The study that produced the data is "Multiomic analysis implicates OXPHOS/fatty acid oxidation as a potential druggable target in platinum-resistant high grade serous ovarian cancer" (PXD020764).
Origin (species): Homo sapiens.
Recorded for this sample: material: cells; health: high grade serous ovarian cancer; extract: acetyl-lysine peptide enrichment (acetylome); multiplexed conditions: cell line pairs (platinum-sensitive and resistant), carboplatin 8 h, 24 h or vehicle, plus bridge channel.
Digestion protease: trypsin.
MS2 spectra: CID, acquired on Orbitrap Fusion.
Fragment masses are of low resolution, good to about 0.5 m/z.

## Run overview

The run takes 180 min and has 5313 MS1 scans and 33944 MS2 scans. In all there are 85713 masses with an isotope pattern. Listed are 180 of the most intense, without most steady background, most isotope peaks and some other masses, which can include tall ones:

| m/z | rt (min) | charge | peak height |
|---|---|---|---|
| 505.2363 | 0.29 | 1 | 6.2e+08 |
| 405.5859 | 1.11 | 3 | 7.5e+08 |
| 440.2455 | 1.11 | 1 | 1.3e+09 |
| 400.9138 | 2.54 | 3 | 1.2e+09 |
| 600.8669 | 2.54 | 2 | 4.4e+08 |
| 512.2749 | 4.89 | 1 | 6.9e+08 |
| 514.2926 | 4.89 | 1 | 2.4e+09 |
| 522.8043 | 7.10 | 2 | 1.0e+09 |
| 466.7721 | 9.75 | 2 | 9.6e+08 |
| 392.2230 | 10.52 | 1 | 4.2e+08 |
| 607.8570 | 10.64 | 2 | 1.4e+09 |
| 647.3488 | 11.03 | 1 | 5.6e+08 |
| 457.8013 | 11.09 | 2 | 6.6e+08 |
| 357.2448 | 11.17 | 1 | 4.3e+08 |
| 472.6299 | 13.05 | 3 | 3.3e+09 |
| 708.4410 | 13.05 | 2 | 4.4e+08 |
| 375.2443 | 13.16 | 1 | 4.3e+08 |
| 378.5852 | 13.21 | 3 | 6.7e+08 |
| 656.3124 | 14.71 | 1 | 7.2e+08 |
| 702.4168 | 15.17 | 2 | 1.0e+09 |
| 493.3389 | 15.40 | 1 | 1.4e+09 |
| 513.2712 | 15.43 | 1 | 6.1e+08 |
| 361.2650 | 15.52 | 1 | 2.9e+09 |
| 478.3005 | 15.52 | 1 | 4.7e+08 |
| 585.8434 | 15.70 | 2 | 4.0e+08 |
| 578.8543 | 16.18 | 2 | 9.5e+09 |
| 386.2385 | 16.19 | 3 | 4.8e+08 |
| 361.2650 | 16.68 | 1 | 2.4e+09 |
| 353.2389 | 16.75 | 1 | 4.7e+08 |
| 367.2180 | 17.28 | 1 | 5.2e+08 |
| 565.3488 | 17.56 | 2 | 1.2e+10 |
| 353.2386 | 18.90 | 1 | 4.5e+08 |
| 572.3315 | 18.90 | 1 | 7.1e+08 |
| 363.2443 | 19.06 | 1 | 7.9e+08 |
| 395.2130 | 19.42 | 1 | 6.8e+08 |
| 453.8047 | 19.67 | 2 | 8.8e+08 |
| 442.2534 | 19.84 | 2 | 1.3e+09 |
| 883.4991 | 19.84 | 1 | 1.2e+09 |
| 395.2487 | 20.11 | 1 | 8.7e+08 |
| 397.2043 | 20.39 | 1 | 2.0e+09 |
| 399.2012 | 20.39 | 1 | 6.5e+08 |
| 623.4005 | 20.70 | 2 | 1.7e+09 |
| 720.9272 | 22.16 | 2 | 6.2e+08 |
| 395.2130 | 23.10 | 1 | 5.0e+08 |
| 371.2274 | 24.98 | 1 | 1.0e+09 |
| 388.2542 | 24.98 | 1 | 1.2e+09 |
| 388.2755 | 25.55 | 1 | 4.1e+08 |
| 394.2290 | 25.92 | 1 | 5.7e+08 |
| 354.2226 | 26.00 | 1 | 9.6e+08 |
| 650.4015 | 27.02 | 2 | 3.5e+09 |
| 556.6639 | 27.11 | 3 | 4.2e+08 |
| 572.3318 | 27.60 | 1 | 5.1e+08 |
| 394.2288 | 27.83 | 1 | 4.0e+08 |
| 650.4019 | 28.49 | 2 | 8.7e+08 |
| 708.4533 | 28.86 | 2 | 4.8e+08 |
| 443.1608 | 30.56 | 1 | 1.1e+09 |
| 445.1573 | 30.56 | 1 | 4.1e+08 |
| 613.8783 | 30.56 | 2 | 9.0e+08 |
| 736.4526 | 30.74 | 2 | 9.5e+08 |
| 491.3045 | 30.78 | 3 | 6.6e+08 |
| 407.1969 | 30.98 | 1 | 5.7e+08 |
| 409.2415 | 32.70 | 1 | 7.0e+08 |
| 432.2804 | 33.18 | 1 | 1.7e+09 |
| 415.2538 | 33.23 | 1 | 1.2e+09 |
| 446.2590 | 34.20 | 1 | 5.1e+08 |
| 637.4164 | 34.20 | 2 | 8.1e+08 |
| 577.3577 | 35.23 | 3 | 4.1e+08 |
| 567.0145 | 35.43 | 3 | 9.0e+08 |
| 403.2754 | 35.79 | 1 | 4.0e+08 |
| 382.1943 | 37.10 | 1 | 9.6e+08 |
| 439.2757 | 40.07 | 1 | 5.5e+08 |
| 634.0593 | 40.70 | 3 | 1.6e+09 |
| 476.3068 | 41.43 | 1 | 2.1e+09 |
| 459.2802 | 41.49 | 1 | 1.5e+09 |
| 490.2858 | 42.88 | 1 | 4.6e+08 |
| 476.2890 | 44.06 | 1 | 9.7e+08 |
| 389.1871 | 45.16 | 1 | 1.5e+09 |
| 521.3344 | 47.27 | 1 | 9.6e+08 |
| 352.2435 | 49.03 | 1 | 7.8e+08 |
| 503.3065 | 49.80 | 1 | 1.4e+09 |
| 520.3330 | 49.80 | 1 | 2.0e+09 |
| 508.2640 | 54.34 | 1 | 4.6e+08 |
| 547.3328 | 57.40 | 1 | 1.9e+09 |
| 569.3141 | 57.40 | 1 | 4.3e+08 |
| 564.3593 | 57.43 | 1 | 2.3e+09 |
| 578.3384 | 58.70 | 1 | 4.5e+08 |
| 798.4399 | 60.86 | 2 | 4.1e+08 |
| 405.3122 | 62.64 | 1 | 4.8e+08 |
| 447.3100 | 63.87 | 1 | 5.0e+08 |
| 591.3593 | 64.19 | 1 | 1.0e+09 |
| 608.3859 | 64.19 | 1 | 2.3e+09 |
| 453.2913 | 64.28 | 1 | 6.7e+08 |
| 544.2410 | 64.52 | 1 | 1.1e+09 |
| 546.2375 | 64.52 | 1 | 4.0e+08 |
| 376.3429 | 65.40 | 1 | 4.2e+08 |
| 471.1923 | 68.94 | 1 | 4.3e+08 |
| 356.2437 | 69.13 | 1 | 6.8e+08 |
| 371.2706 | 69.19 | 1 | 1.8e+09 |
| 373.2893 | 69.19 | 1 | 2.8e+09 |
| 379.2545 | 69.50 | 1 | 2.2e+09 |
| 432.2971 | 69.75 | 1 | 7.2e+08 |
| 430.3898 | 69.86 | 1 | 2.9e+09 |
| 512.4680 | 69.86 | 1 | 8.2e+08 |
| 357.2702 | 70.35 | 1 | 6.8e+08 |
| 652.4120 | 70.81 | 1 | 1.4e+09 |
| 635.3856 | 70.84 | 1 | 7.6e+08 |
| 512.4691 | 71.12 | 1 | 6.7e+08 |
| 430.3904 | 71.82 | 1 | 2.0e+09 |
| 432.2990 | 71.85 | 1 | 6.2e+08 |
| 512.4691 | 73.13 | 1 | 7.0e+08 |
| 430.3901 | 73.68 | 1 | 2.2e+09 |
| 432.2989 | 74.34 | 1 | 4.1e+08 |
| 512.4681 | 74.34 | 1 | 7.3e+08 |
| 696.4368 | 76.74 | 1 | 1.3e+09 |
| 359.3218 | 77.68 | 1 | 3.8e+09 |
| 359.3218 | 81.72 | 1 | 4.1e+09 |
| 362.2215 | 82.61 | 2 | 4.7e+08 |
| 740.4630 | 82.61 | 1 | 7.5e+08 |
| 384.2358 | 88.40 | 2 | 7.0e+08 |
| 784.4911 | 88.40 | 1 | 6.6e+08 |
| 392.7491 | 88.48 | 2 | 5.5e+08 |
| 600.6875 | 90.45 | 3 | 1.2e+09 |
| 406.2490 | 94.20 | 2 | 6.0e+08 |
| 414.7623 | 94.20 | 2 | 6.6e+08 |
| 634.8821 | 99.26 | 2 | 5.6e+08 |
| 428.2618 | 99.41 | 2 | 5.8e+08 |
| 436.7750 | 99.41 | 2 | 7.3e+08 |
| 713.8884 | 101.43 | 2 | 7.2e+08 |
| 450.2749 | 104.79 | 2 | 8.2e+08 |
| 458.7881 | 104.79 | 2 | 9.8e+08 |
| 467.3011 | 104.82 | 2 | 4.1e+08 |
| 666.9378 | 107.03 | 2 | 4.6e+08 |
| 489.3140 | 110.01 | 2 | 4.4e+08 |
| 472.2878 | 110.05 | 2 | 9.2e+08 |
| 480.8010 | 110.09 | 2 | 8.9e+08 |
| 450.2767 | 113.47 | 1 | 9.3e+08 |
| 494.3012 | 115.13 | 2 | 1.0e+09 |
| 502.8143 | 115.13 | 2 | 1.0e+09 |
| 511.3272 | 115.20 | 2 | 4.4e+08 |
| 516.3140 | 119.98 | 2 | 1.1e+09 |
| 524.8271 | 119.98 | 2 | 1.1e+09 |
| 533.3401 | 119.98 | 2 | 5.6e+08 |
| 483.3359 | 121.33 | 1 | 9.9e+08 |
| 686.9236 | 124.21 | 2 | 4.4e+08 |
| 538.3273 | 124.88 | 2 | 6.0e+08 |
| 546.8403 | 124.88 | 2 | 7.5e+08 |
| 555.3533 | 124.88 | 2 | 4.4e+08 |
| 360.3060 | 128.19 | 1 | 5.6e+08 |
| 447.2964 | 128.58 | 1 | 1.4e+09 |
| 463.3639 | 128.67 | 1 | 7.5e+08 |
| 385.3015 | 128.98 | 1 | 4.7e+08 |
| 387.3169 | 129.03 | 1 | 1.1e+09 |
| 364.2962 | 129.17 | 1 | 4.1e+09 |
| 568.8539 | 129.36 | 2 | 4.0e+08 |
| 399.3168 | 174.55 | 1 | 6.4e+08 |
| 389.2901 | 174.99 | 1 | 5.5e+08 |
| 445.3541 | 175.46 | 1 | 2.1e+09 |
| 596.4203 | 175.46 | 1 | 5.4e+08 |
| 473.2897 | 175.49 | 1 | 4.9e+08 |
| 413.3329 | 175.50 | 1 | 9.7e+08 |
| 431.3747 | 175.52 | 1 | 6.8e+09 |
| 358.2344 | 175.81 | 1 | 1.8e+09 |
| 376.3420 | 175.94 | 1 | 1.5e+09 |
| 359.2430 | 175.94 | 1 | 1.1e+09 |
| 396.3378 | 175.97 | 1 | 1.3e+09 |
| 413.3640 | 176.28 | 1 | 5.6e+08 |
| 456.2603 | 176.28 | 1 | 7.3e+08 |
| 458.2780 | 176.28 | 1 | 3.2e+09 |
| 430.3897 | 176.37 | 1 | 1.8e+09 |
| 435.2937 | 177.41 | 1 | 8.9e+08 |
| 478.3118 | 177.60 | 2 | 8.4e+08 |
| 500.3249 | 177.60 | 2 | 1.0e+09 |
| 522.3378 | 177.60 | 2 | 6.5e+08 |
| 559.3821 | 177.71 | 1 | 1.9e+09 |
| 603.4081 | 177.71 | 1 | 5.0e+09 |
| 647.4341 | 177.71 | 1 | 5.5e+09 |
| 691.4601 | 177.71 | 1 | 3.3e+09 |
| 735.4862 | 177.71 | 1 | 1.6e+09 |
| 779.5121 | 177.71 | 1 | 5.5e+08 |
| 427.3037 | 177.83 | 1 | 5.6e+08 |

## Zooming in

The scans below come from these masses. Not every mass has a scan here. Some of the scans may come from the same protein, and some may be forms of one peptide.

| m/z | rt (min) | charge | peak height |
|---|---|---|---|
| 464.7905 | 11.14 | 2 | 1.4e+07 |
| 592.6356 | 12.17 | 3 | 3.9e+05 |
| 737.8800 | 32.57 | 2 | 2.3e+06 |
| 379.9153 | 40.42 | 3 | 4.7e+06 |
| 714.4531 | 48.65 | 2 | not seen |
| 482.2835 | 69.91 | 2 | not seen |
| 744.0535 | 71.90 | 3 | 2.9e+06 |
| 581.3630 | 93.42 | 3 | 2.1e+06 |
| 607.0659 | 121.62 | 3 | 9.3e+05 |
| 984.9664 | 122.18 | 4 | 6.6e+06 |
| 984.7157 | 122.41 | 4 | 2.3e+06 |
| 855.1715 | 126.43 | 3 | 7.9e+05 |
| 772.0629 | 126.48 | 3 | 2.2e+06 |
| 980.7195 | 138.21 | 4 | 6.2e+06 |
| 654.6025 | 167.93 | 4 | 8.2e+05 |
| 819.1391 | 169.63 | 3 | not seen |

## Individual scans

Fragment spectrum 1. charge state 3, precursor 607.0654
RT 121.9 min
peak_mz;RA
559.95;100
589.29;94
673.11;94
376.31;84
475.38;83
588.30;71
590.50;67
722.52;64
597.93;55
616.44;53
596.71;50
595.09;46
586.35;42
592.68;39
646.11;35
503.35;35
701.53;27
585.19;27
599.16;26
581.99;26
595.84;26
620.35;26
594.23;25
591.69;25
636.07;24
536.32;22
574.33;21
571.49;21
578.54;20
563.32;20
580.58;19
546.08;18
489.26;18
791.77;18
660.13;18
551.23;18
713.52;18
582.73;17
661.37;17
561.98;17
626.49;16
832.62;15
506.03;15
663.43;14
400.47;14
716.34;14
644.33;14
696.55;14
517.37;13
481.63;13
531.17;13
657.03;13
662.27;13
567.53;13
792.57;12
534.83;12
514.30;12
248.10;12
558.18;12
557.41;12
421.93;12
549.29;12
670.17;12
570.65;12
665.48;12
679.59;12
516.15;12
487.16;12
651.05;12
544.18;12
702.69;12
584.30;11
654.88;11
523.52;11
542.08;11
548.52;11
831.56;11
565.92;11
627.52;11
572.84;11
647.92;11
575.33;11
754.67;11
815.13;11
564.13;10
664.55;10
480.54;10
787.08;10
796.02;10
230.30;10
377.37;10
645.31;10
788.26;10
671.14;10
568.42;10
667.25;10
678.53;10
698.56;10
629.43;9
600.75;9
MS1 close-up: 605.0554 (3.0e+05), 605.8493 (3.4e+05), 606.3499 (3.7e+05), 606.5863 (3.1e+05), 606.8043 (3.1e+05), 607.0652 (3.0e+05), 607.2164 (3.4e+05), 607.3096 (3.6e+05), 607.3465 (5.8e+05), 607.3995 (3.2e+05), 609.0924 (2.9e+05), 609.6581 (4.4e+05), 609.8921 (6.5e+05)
Ions assigned: 376.31 [y1]; 475.38 [y2]; 588.30 [y3]; 701.53 [y4]; 421.93 [b5++]; 503.35 [b6++]; 559.95 [b7++]; 616.44 [b8++]; 673.11 [b9++]; 722.52 [b10++]; 377.37 [y1 isotope]; 702.69 [y4 isotope]
Best match: [+229.1629]-RLLETYLILVK[+229.1629] [98%]
From: Small subunit processome component 20 homolog (UTP20, O75691)

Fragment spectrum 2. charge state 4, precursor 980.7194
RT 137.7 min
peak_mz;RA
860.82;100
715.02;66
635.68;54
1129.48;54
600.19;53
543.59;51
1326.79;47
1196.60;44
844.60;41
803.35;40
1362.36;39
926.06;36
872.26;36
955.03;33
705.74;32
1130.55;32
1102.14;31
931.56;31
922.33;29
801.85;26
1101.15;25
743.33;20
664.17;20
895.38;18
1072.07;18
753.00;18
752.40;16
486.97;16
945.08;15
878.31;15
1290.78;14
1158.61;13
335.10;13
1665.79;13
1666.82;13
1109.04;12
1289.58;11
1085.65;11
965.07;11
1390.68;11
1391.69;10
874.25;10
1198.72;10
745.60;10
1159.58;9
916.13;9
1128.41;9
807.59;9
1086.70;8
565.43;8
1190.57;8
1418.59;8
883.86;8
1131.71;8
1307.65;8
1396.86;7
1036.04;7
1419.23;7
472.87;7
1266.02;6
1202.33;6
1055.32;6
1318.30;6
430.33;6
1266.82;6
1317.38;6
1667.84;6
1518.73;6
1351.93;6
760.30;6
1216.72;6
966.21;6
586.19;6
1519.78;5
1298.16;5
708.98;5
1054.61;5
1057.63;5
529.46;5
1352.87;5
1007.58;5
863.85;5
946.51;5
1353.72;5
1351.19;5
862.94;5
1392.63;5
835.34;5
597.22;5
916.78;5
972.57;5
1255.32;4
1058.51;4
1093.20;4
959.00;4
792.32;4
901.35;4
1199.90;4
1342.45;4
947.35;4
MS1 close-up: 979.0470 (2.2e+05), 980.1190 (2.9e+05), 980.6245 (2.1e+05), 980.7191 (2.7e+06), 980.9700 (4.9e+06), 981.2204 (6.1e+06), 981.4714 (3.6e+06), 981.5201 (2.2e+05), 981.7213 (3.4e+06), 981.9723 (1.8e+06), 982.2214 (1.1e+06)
Ions assigned: 335.10 [y2]; 597.22 [y4]; 760.30 [y5]; 874.25 [y6]; 1129.48 [y9]; 565.43 [y9++]; 1289.58 [y10]; 1390.68 [y11]; 1518.73 [y12]; 1665.79 [y13]; 1101.15 [y18++]; 1158.61 [y19++]; 1418.59 [y24++]; 430.33 [b6++]; 972.57 [b7]; 486.97 [b7++]; 1085.65 [b8]; 543.59 [b8++]; 1198.72 [b9]; 600.19 [b9++]; 635.68 [b10++]; 1326.79 [b11]; 664.17 [b11++]; 745.60 [b12++]; 803.35 [b13++]; 860.82 [b14++]; 926.06 [b15++]; 715.02 [b18+++]; 1128.41 [b19++]; 931.56 [b23+++]; 743.33 [y5-NH3]; 1086.70 [b8 isotope]; 1130.55 [y9 isotope]; 1199.90 [b9 isotope]; 1391.69 [y11 isotope]; 1519.78 [y12 isotope]; 1666.82 [y13 isotope]
Best match: [+229.1629]-RPYGVGLLIAGYDDMGPHIFQTC[+57.0215]PSANYFDC[+57.0215]R [99%]
From: Proteasome subunit alpha type-1 (PSMA1, P25786)

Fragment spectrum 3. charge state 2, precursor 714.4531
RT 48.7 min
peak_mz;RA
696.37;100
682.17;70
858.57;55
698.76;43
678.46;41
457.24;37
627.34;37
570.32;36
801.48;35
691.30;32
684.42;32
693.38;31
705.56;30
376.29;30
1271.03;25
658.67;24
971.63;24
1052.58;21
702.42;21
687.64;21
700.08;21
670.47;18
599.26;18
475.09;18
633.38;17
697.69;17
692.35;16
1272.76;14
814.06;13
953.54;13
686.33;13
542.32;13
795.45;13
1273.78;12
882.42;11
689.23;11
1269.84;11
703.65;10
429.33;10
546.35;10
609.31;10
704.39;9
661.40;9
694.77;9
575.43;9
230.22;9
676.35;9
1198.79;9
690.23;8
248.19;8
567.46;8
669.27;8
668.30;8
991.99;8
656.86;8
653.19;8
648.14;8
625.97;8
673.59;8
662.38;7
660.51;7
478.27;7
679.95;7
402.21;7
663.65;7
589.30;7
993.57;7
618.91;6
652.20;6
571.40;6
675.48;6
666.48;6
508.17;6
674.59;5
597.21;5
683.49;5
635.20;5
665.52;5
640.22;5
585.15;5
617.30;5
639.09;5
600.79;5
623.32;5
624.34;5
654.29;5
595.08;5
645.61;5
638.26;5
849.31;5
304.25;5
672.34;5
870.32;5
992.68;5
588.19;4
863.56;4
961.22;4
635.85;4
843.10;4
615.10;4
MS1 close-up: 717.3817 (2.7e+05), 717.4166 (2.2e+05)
Ions assigned: 376.29 [y1]; 546.35 [y3]; 633.38 [y4]; 704.39 [y5]; 801.48 [y6]; 858.57 [y7]; 971.63 [y8]; 457.24 [b2]; 570.32 [b3]; 627.34 [b4]; 795.45 [b6]; 882.42 [b7]; 953.54 [b8]; 1052.58 [b9]; 609.31 [b4-H2O]; 429.33 [a2]; 542.32 [a3]; 705.56 [p-H2O++]
Best match: [+229.1629]-GK[+42.0106]LGPASAVK[+229.1629] [99%]
From: Lysine-specific demethylase 2B (KDM2B, Q8NHM5)

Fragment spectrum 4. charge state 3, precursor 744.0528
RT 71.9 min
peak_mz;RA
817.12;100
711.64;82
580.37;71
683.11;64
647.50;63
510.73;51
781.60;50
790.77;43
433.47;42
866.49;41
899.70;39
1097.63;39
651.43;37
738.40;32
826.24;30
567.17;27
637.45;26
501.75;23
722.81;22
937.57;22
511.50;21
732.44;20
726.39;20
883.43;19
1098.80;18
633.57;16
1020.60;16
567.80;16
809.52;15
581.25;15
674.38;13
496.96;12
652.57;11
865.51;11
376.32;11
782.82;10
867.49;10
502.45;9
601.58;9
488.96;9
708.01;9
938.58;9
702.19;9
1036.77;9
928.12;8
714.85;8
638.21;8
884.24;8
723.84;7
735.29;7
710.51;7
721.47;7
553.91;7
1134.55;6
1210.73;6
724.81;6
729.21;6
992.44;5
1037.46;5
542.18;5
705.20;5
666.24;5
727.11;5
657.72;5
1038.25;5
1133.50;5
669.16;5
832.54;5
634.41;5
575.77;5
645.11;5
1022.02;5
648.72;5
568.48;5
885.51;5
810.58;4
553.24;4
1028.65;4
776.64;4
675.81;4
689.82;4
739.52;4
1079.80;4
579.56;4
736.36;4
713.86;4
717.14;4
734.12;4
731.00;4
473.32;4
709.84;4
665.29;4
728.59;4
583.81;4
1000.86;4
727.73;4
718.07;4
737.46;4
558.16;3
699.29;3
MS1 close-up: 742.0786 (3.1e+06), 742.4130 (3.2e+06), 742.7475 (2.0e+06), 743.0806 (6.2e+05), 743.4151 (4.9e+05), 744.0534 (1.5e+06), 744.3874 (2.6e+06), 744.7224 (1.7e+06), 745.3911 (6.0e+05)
Ions assigned: 376.32 [y1]; 580.37 [y3]; 651.43 [y4]; 738.40 [y5]; 809.52 [y6]; 866.49 [y7]; 937.57 [y8]; 1097.63 [y9]; 1210.73 [y10]; 883.43 [b5]; 1020.60 [b6]; 510.73 [b6++]; 567.80 [b7++]; 647.50 [b8++]; 683.11 [b9++]; 711.64 [b10++]; 790.77 [b12++]; 826.24 [b13++]; 899.70 [b14++]; 865.51 [b5-H2O]; 781.60 [b12-H2O++]; 817.12 [b13-H2O++]; 928.12 [b15++ or y15-H2O++]; 581.25 [y3 isotope]; 652.57 [y4 isotope]; 739.52 [y5 isotope]; 810.58 [y6 isotope]; 867.49 [y7 isotope]; 884.24 [b5 isotope]; 938.58 [y8 isotope]; 1098.80 [y9 isotope]
Best match: [+229.1629]-QFNYTHIC[+57.0215]AGASAFGK[+229.1629] [99%]
From: Electron transfer flavoprotein subunit alpha, mitochondrial (ETFA, P13804)

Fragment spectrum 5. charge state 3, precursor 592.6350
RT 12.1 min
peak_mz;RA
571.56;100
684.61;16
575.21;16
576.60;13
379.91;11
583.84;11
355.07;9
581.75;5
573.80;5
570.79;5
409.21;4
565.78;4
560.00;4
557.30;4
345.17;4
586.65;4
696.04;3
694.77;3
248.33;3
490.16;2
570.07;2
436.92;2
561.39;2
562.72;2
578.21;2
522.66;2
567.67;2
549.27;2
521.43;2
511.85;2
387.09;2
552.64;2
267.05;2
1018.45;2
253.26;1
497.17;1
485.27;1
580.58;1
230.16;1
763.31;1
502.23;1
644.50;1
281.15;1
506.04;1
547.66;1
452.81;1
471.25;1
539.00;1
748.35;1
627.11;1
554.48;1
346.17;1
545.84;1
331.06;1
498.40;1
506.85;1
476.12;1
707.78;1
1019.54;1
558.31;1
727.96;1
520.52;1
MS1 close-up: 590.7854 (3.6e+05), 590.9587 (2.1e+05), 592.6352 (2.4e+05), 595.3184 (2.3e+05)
Ions assigned: 409.21 [y3]; 379.91 [b4++]; 436.92 [b5++]; 684.61 [b9++]; 561.39 [b7-H2O++]
Best match: [+229.1629]-ERQDNPK[+42.0106]LDSM[+15.9949]R [99%]
From: Serine/threonine-protein phosphatase 4 regulatory subunit 3A (PPP4R3A, Q6IN85)

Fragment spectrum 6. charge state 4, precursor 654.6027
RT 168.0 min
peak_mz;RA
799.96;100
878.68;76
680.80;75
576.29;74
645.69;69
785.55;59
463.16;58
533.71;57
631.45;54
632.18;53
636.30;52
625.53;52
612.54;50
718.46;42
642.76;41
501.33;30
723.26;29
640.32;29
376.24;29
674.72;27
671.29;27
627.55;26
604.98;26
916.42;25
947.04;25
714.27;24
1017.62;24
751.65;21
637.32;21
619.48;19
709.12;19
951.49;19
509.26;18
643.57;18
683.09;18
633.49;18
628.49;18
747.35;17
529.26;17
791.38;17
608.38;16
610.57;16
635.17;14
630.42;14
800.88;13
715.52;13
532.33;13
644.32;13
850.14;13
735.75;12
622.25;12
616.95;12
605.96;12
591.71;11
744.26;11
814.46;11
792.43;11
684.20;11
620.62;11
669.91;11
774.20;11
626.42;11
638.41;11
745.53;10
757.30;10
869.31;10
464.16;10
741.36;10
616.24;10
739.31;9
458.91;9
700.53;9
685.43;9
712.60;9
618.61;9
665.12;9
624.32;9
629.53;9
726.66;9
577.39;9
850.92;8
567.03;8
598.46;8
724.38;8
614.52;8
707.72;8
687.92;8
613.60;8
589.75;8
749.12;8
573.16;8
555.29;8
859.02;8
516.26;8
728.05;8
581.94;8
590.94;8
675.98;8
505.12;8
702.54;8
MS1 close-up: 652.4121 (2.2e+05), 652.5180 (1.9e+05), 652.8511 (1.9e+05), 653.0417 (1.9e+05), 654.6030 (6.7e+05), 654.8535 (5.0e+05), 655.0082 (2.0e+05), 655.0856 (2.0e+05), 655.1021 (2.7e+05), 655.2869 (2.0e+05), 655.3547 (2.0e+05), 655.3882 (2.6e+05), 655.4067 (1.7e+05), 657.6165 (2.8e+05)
Ions assigned: 376.24 [y1]; 463.16 [y2]; 576.29 [y3]; 723.26 [y4]; 683.09 [y9++]; 799.96 [y11++]; 533.71 [y11+++]; 951.49 [y14++]; 714.27 [b4]; 785.55 [b5]; 916.42 [b6]; 878.68 [b13++]; 947.04 [b14++]; 680.80 [b15+++]; 718.46 [b16+++]; 757.30 [b11++ or a5]; 464.16 [y2 isotope]; 577.39 [y3 isotope]; 724.38 [y4 isotope]
Best match: [+229.1629]-WNLAAMTPHDFIEHFLSK[+229.1629] [99%]
From: G1/S-specific cyclin-D1 (CCND1, P24385)

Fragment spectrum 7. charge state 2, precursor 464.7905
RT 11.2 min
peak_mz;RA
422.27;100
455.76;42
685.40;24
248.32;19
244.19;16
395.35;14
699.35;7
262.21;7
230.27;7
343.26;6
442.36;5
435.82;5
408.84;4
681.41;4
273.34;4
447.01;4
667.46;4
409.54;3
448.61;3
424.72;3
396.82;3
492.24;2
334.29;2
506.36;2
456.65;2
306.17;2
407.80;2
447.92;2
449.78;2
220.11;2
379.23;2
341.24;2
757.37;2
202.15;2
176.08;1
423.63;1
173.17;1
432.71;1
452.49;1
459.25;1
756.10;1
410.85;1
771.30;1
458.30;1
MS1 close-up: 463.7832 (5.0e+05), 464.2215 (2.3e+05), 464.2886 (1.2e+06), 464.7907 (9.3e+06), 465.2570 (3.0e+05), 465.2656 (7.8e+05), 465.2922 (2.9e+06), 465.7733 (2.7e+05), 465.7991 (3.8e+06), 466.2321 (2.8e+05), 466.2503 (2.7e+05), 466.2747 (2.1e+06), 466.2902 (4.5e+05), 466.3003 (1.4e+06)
Ions assigned: no ion series assigned
Best match: no confident match

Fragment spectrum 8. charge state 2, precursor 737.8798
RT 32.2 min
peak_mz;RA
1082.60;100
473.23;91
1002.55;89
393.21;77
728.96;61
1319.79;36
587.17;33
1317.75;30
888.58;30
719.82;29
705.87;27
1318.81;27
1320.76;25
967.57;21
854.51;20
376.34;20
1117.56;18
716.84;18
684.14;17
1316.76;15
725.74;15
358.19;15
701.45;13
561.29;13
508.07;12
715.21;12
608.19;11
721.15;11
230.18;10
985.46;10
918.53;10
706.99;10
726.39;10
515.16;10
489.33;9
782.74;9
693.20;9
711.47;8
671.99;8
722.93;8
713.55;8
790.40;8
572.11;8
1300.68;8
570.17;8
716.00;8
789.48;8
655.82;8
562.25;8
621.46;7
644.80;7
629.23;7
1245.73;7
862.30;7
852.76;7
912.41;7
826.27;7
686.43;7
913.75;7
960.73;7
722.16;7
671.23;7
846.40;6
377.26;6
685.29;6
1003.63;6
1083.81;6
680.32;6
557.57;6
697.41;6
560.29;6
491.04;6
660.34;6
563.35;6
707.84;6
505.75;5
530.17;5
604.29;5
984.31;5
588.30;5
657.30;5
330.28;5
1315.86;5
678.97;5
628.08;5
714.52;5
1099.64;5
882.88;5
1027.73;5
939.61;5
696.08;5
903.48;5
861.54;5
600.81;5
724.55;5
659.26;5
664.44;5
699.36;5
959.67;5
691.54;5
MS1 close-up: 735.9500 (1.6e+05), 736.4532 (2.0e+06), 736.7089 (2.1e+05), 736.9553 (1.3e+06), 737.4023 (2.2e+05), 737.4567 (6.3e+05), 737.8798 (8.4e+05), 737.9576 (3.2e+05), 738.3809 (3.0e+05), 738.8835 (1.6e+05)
Ions assigned: 393.21 [y3]; 621.46 [y5]; 888.58 [y7]; 1002.55 [y8]; 1117.56 [y9]; 358.19 [b1]; 473.23 [b2]; 587.17 [b3]; 854.51 [b5]; 967.57 [b6]; 1082.60 [b7]; 1300.68 [b9]; 604.29 [y5-NH3]; 985.46 [y8-NH3]; 1099.64 [y9-H2O]; 330.28 [a1]; 939.61 [a6]; 728.96 [p-H2O++]; 588.30 [b3 isotope]; 1003.63 [y8 isotope]
Best match: [+229.1629]-QDNPK[+42.0106]LDSMR [99%]
From: Serine/threonine-protein phosphatase 4 regulatory subunit 3A (PPP4R3A, Q6IN85)

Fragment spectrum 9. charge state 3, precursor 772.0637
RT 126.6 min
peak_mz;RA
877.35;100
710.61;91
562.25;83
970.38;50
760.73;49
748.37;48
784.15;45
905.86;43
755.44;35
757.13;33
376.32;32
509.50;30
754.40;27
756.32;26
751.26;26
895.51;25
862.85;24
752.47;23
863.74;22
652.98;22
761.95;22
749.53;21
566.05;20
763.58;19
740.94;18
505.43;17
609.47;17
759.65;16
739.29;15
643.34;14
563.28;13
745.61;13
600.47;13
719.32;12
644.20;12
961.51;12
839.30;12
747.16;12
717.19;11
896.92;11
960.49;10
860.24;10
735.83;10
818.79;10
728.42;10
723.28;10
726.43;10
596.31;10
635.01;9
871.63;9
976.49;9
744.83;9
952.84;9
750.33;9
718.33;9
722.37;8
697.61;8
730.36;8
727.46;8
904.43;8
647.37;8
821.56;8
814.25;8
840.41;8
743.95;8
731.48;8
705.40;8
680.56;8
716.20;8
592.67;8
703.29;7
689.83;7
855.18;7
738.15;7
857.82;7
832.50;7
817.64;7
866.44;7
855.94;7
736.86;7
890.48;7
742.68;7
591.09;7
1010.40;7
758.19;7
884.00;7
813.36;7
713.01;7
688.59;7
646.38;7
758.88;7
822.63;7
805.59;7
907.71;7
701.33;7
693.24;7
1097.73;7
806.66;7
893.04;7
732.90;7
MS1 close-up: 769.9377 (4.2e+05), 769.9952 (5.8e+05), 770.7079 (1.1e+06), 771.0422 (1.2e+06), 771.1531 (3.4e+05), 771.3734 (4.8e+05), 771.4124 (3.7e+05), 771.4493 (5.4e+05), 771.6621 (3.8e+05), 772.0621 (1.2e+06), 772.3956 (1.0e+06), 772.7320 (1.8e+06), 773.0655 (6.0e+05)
Ions assigned: 376.32 [y1]; 505.43 [y2]; 562.25 [y3]; 748.37 [y4]; 895.51 [y5]; 1010.40 [y6]; 893.04 [y13++]; 643.34 [b3]; 960.49 [b5]; 509.50 [b6++]; 566.05 [b7++]; 609.47 [b8++]; 652.98 [b9++]; 710.61 [b10++]; 784.15 [b11++]; 877.35 [b12++]; 905.86 [b13++]; 970.38 [b14++]; 730.36 [y4-H2O]; 600.47 [b8-H2O++]; 563.28 [y3 isotope]; 749.53 [y4 isotope]
Best match: [+229.1629]-HYLMWGLSSDFWGEK[+229.1629] [99%]
From: Complement C3 (C3, P01024)

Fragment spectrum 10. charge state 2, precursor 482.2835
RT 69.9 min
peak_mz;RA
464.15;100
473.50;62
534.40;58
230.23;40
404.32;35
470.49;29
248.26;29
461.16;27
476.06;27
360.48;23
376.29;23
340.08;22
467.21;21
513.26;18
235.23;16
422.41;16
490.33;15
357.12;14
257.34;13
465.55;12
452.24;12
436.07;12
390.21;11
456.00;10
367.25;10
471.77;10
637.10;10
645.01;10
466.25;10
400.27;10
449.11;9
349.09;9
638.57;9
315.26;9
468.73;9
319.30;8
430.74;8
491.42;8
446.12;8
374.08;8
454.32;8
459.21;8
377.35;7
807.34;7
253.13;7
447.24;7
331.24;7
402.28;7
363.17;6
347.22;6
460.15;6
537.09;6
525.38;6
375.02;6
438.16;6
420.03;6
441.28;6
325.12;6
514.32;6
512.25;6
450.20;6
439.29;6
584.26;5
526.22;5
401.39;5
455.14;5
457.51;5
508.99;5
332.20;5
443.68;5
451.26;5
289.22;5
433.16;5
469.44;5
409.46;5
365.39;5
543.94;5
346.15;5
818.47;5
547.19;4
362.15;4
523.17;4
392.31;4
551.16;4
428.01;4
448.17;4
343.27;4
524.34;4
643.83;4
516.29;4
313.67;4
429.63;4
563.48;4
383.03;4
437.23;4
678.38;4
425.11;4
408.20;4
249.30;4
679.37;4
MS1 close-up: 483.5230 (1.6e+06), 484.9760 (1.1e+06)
Ions assigned: no ion series assigned
Best match: unidentified

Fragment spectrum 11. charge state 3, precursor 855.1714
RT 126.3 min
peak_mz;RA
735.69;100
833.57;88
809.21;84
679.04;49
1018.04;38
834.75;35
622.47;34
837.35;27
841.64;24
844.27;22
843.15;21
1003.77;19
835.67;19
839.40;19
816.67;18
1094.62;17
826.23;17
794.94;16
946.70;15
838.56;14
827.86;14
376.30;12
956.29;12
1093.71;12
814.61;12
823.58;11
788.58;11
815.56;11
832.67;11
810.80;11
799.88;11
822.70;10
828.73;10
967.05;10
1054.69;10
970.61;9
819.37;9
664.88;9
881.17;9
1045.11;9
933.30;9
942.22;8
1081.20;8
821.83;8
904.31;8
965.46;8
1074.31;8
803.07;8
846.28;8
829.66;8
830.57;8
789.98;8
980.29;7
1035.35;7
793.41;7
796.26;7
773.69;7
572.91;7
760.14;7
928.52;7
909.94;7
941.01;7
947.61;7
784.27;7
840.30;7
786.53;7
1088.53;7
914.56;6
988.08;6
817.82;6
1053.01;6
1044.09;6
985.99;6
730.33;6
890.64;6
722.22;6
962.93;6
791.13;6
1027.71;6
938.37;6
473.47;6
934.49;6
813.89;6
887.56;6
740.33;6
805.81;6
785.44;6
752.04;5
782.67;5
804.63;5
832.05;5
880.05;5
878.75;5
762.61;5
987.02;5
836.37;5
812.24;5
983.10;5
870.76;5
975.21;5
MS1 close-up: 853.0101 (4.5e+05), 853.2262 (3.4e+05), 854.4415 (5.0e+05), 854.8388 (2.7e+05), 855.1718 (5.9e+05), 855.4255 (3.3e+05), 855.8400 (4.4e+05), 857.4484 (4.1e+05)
Ions assigned: 376.30 [y1]; 622.47 [y3]; 833.57 [y5]; 946.70 [y6]; 1093.71 [y7]; 823.58 [y12++]; 881.17 [y13++]; 679.04 [b10++]; 735.69 [b11++]; 809.21 [b12++]; 834.75 [y5 isotope]; 947.61 [y6 isotope]
Best match: [+229.1629]-HLANHDVQVILFLPNFVK[+229.1629] selected as M+1 [90%]; alternatively [+229.1629]-HLAN[+0.9840]HDVQVILFLPNFVK[+229.1629] [5%]
From: Enhancer of mRNA-decapping protein 3 (EDC3, Q96F86)

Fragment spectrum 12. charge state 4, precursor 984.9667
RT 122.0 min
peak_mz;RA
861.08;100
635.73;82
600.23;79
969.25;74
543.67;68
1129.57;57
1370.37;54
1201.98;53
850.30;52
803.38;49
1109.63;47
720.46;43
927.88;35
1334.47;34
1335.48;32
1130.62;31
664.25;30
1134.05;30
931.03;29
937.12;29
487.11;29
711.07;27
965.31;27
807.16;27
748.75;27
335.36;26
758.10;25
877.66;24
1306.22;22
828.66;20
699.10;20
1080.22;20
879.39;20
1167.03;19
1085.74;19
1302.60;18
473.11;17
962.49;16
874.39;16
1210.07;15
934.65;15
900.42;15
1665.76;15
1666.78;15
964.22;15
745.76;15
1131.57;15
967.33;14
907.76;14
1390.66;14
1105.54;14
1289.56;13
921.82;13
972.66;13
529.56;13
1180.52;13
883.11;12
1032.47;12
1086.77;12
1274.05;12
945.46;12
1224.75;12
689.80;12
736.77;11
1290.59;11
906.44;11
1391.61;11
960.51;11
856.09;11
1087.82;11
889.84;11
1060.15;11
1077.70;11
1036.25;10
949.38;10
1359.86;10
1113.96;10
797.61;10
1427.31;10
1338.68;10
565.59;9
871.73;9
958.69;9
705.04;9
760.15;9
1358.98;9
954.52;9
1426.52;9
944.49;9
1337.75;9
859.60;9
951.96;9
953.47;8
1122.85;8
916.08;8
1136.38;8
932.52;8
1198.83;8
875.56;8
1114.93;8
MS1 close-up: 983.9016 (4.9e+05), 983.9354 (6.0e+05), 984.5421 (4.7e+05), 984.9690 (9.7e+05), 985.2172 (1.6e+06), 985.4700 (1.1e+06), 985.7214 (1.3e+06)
Ions assigned: no ion series assigned
Best match: unidentified

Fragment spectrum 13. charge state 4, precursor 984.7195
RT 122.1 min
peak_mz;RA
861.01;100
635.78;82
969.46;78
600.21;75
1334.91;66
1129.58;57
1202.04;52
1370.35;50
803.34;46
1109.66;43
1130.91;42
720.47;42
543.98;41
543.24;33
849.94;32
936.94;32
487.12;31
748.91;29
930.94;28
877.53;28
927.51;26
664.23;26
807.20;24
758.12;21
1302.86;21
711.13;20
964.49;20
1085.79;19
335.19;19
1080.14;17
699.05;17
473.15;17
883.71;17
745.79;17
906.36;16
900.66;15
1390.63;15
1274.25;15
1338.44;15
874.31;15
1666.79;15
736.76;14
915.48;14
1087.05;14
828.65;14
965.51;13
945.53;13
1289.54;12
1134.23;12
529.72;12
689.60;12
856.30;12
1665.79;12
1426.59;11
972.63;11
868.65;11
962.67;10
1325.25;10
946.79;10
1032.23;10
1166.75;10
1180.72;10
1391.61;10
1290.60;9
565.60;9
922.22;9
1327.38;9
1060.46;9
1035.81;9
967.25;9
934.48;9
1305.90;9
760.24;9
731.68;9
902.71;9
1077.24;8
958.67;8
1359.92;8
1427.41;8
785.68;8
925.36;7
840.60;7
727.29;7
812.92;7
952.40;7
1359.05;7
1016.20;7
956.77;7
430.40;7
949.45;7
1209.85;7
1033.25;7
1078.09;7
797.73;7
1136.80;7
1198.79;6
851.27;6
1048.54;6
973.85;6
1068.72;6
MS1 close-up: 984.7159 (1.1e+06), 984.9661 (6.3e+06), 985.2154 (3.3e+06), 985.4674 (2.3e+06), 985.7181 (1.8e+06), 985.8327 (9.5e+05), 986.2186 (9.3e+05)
Relative to scan 2, this peptide measures about 16.00 Da heavier. The peaks in common include that scan's b13++, y2, y5, y6, y9, y10, y11 and y13. Moved by the same mass, divided by the ion's charge: that scan's b18+++ to 720.47, b23+++ to 936.94, y19++ to 1166.75, y24++ to 1426.59.
Ions assigned: 335.19 [y2]; 760.24 [y5]; 874.31 [y6]; 945.53 [y7]; 473.15 [y7++]; 1032.23 [y8]; 1129.58 [y9]; 1289.54 [y10]; 1390.63 [y11]; 1665.79 [y13]; 958.67 [y15++]; 1035.81 [y17++]; 1166.75 [y19++]; 1305.90 [y21++]; 1426.59 [y24++]; 430.40 [b6++]; 972.63 [b7]; 487.12 [b7++]; 1085.79 [b8]; 543.24 [b8++]; 1198.79 [b9]; 600.21 [b9++]; 635.78 [b10++]; 664.23 [b11++]; 745.79 [b12++]; 803.34 [b13++]; 962.67 [b16++]; 720.47 [b18+++]; 1209.85 [b20++]; 936.94 [b23+++]; 856.30 [y6-H2O]; 1068.72 [b8-NH3]; 1180.72 [b9-H2O]; 1033.25 [y8 isotope]; 1290.60 [y10 isotope]; 1391.61 [y11 isotope]; 1666.79 [y13 isotope]
Best match: [+229.1629]-RPYGVGLLIAGYDDM[+15.9949]GPHIFQTC[+57.0215]PSANYFDC[+57.0215]R [99%]
From: Proteasome subunit alpha type-1 (PSMA1, P25786)

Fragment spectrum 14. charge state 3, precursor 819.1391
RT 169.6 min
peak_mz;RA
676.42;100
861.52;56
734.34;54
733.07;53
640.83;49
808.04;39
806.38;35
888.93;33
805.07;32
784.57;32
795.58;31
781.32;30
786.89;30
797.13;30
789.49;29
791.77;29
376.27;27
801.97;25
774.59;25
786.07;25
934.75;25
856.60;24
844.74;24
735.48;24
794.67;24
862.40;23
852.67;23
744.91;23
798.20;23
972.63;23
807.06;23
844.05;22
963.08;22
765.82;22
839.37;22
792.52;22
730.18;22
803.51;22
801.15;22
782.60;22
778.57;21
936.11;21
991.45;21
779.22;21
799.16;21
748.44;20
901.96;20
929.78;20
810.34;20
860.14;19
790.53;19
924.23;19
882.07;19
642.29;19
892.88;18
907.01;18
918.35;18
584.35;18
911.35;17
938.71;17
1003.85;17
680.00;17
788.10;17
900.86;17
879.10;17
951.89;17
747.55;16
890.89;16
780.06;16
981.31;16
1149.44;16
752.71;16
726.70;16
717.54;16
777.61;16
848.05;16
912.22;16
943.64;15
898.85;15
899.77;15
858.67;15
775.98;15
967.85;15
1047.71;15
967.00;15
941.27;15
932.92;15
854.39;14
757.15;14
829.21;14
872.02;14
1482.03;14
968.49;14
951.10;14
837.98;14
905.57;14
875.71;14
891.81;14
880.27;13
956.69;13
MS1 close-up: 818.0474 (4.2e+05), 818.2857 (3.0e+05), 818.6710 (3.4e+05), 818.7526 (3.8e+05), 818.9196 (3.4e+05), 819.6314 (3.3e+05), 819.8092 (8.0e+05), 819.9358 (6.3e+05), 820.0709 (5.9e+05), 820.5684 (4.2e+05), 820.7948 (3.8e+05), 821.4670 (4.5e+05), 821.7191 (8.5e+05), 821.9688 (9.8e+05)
Ions assigned: 734.34 [y6]; 991.45 [y8]; 642.29 [b4]; 640.83 [b10++]; 676.42 [b11++]; 733.07 [b12++]; 861.52 [b14++]; 967.85 [b16++]; 852.67 [b6 or b14-H2O++]; 735.48 [y6 isotope]
Best match: [+229.1629]-LEVAPISDIIAIK[+42.0106]SPDTFVR [90%]
From: Electron transfer flavoprotein subunit alpha, mitochondrial (ETFA, P13804)

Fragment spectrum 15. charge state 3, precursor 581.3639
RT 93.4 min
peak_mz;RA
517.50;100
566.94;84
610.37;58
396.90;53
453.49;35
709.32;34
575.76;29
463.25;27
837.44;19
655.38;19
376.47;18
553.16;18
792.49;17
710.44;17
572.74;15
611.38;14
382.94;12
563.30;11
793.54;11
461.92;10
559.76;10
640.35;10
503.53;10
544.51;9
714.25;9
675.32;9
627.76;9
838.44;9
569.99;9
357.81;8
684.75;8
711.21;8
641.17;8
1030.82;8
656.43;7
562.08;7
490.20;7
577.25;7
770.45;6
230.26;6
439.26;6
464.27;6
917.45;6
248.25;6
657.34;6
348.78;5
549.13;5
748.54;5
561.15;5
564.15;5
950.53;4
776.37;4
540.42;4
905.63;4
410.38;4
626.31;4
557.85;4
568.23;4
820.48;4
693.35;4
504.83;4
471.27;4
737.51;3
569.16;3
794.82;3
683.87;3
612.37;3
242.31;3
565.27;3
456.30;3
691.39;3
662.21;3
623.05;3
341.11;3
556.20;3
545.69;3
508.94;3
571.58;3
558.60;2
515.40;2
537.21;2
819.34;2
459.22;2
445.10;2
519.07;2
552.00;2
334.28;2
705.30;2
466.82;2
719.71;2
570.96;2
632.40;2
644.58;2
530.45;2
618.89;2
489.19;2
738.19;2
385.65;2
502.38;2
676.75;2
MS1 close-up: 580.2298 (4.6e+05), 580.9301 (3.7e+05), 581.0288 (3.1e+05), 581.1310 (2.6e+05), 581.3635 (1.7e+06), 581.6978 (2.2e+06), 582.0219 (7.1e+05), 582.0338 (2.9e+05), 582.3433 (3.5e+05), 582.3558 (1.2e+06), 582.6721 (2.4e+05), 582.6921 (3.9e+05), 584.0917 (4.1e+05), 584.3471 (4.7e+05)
Ions assigned: 463.25 [y2]; 610.37 [y3]; 709.32 [y4]; 837.44 [y5]; 950.53 [y6]; 544.51 [y7++]; 471.27 [b2]; 655.38 [b4]; 792.49 [b5]; 396.90 [b5++]; 905.63 [b6]; 453.49 [b6++]; 517.50 [b7++]; 566.94 [b8++]; 640.35 [b9++]; 691.39 [y4-H2O]; 675.32 [b10-NH3++ or b10-H2O++]; 464.27 [y2 isotope]; 611.38 [y3 isotope]; 656.43 [b4 isotope]; 710.44 [y4 isotope]; 793.54 [b5 isotope]; 838.44 [y5 isotope]
Best match: [+229.1629]-QLIAHLQVFSK[+229.1629] [99%]
From: Small subunit processome component 20 homolog (UTP20, O75691)

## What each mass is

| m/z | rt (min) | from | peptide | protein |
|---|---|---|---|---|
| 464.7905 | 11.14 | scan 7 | unknown | - |
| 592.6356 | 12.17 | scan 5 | [+229.1629]-ERQDNPK[+42.0106]LDSM[+15.9949]R | PPP4R3A |
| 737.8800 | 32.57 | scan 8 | [+229.1629]-QDNPK[+42.0106]LDSMR | PPP4R3A |
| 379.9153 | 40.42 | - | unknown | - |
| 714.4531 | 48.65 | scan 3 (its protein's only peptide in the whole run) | [+229.1629]-GK[+42.0106]LGPASAVK[+229.1629] | KDM2B (rests on one peptide) |
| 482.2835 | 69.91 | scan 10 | unknown | - |
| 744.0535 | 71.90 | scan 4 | [+229.1629]-QFNYTHIC[+57.0215]AGASAFGK[+229.1629] | ETFA |
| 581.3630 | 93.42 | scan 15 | [+229.1629]-QLIAHLQVFSK[+229.1629] | UTP20 |
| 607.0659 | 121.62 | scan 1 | [+229.1629]-RLLETYLILVK[+229.1629] | UTP20 |
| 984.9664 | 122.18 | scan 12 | unknown | - |
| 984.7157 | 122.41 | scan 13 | [+229.1629]-RPYGVGLLIAGYDDM[+15.9949]GPHIFQTC[+57.0215]PSANYFDC[+57.0215]R | PSMA1 |
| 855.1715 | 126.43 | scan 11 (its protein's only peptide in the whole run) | [+229.1629]-HLANHDVQVILFLPNFVK[+229.1629] selected as M+1 | EDC3 (rests on one peptide) |
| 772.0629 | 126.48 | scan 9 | [+229.1629]-HYLMWGLSSDFWGEK[+229.1629] | C3 |
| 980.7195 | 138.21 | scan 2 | [+229.1629]-RPYGVGLLIAGYDDMGPHIFQTC[+57.0215]PSANYFDC[+57.0215]R | PSMA1 |
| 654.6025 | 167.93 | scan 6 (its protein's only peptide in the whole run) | [+229.1629]-WNLAAMTPHDFIEHFLSK[+229.1629] | CCND1 (rests on one peptide) |
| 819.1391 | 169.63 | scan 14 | [+229.1629]-LEVAPISDIIAIK[+42.0106]SPDTFVR | ETFA |

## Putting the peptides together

- Scans 1 and 15: 2 peptides of Small subunit processome component 20 homolog (UTP20, O75691). These scans cover residues 321-331 and 914-924 of its 2785 residues.
- Scans 4 and 14: 2 peptides of Electron transfer flavoprotein subunit alpha, mitochondrial (ETFA, P13804). These scans cover residues 102-117 and 127-146 of its 333 residues.
- Scans 5 and 8: 2 peptides of Serine/threonine-protein phosphatase 4 regulatory subunit 3A (PPP4R3A, Q6IN85). These scans cover residues 649-660 of its 833 residues.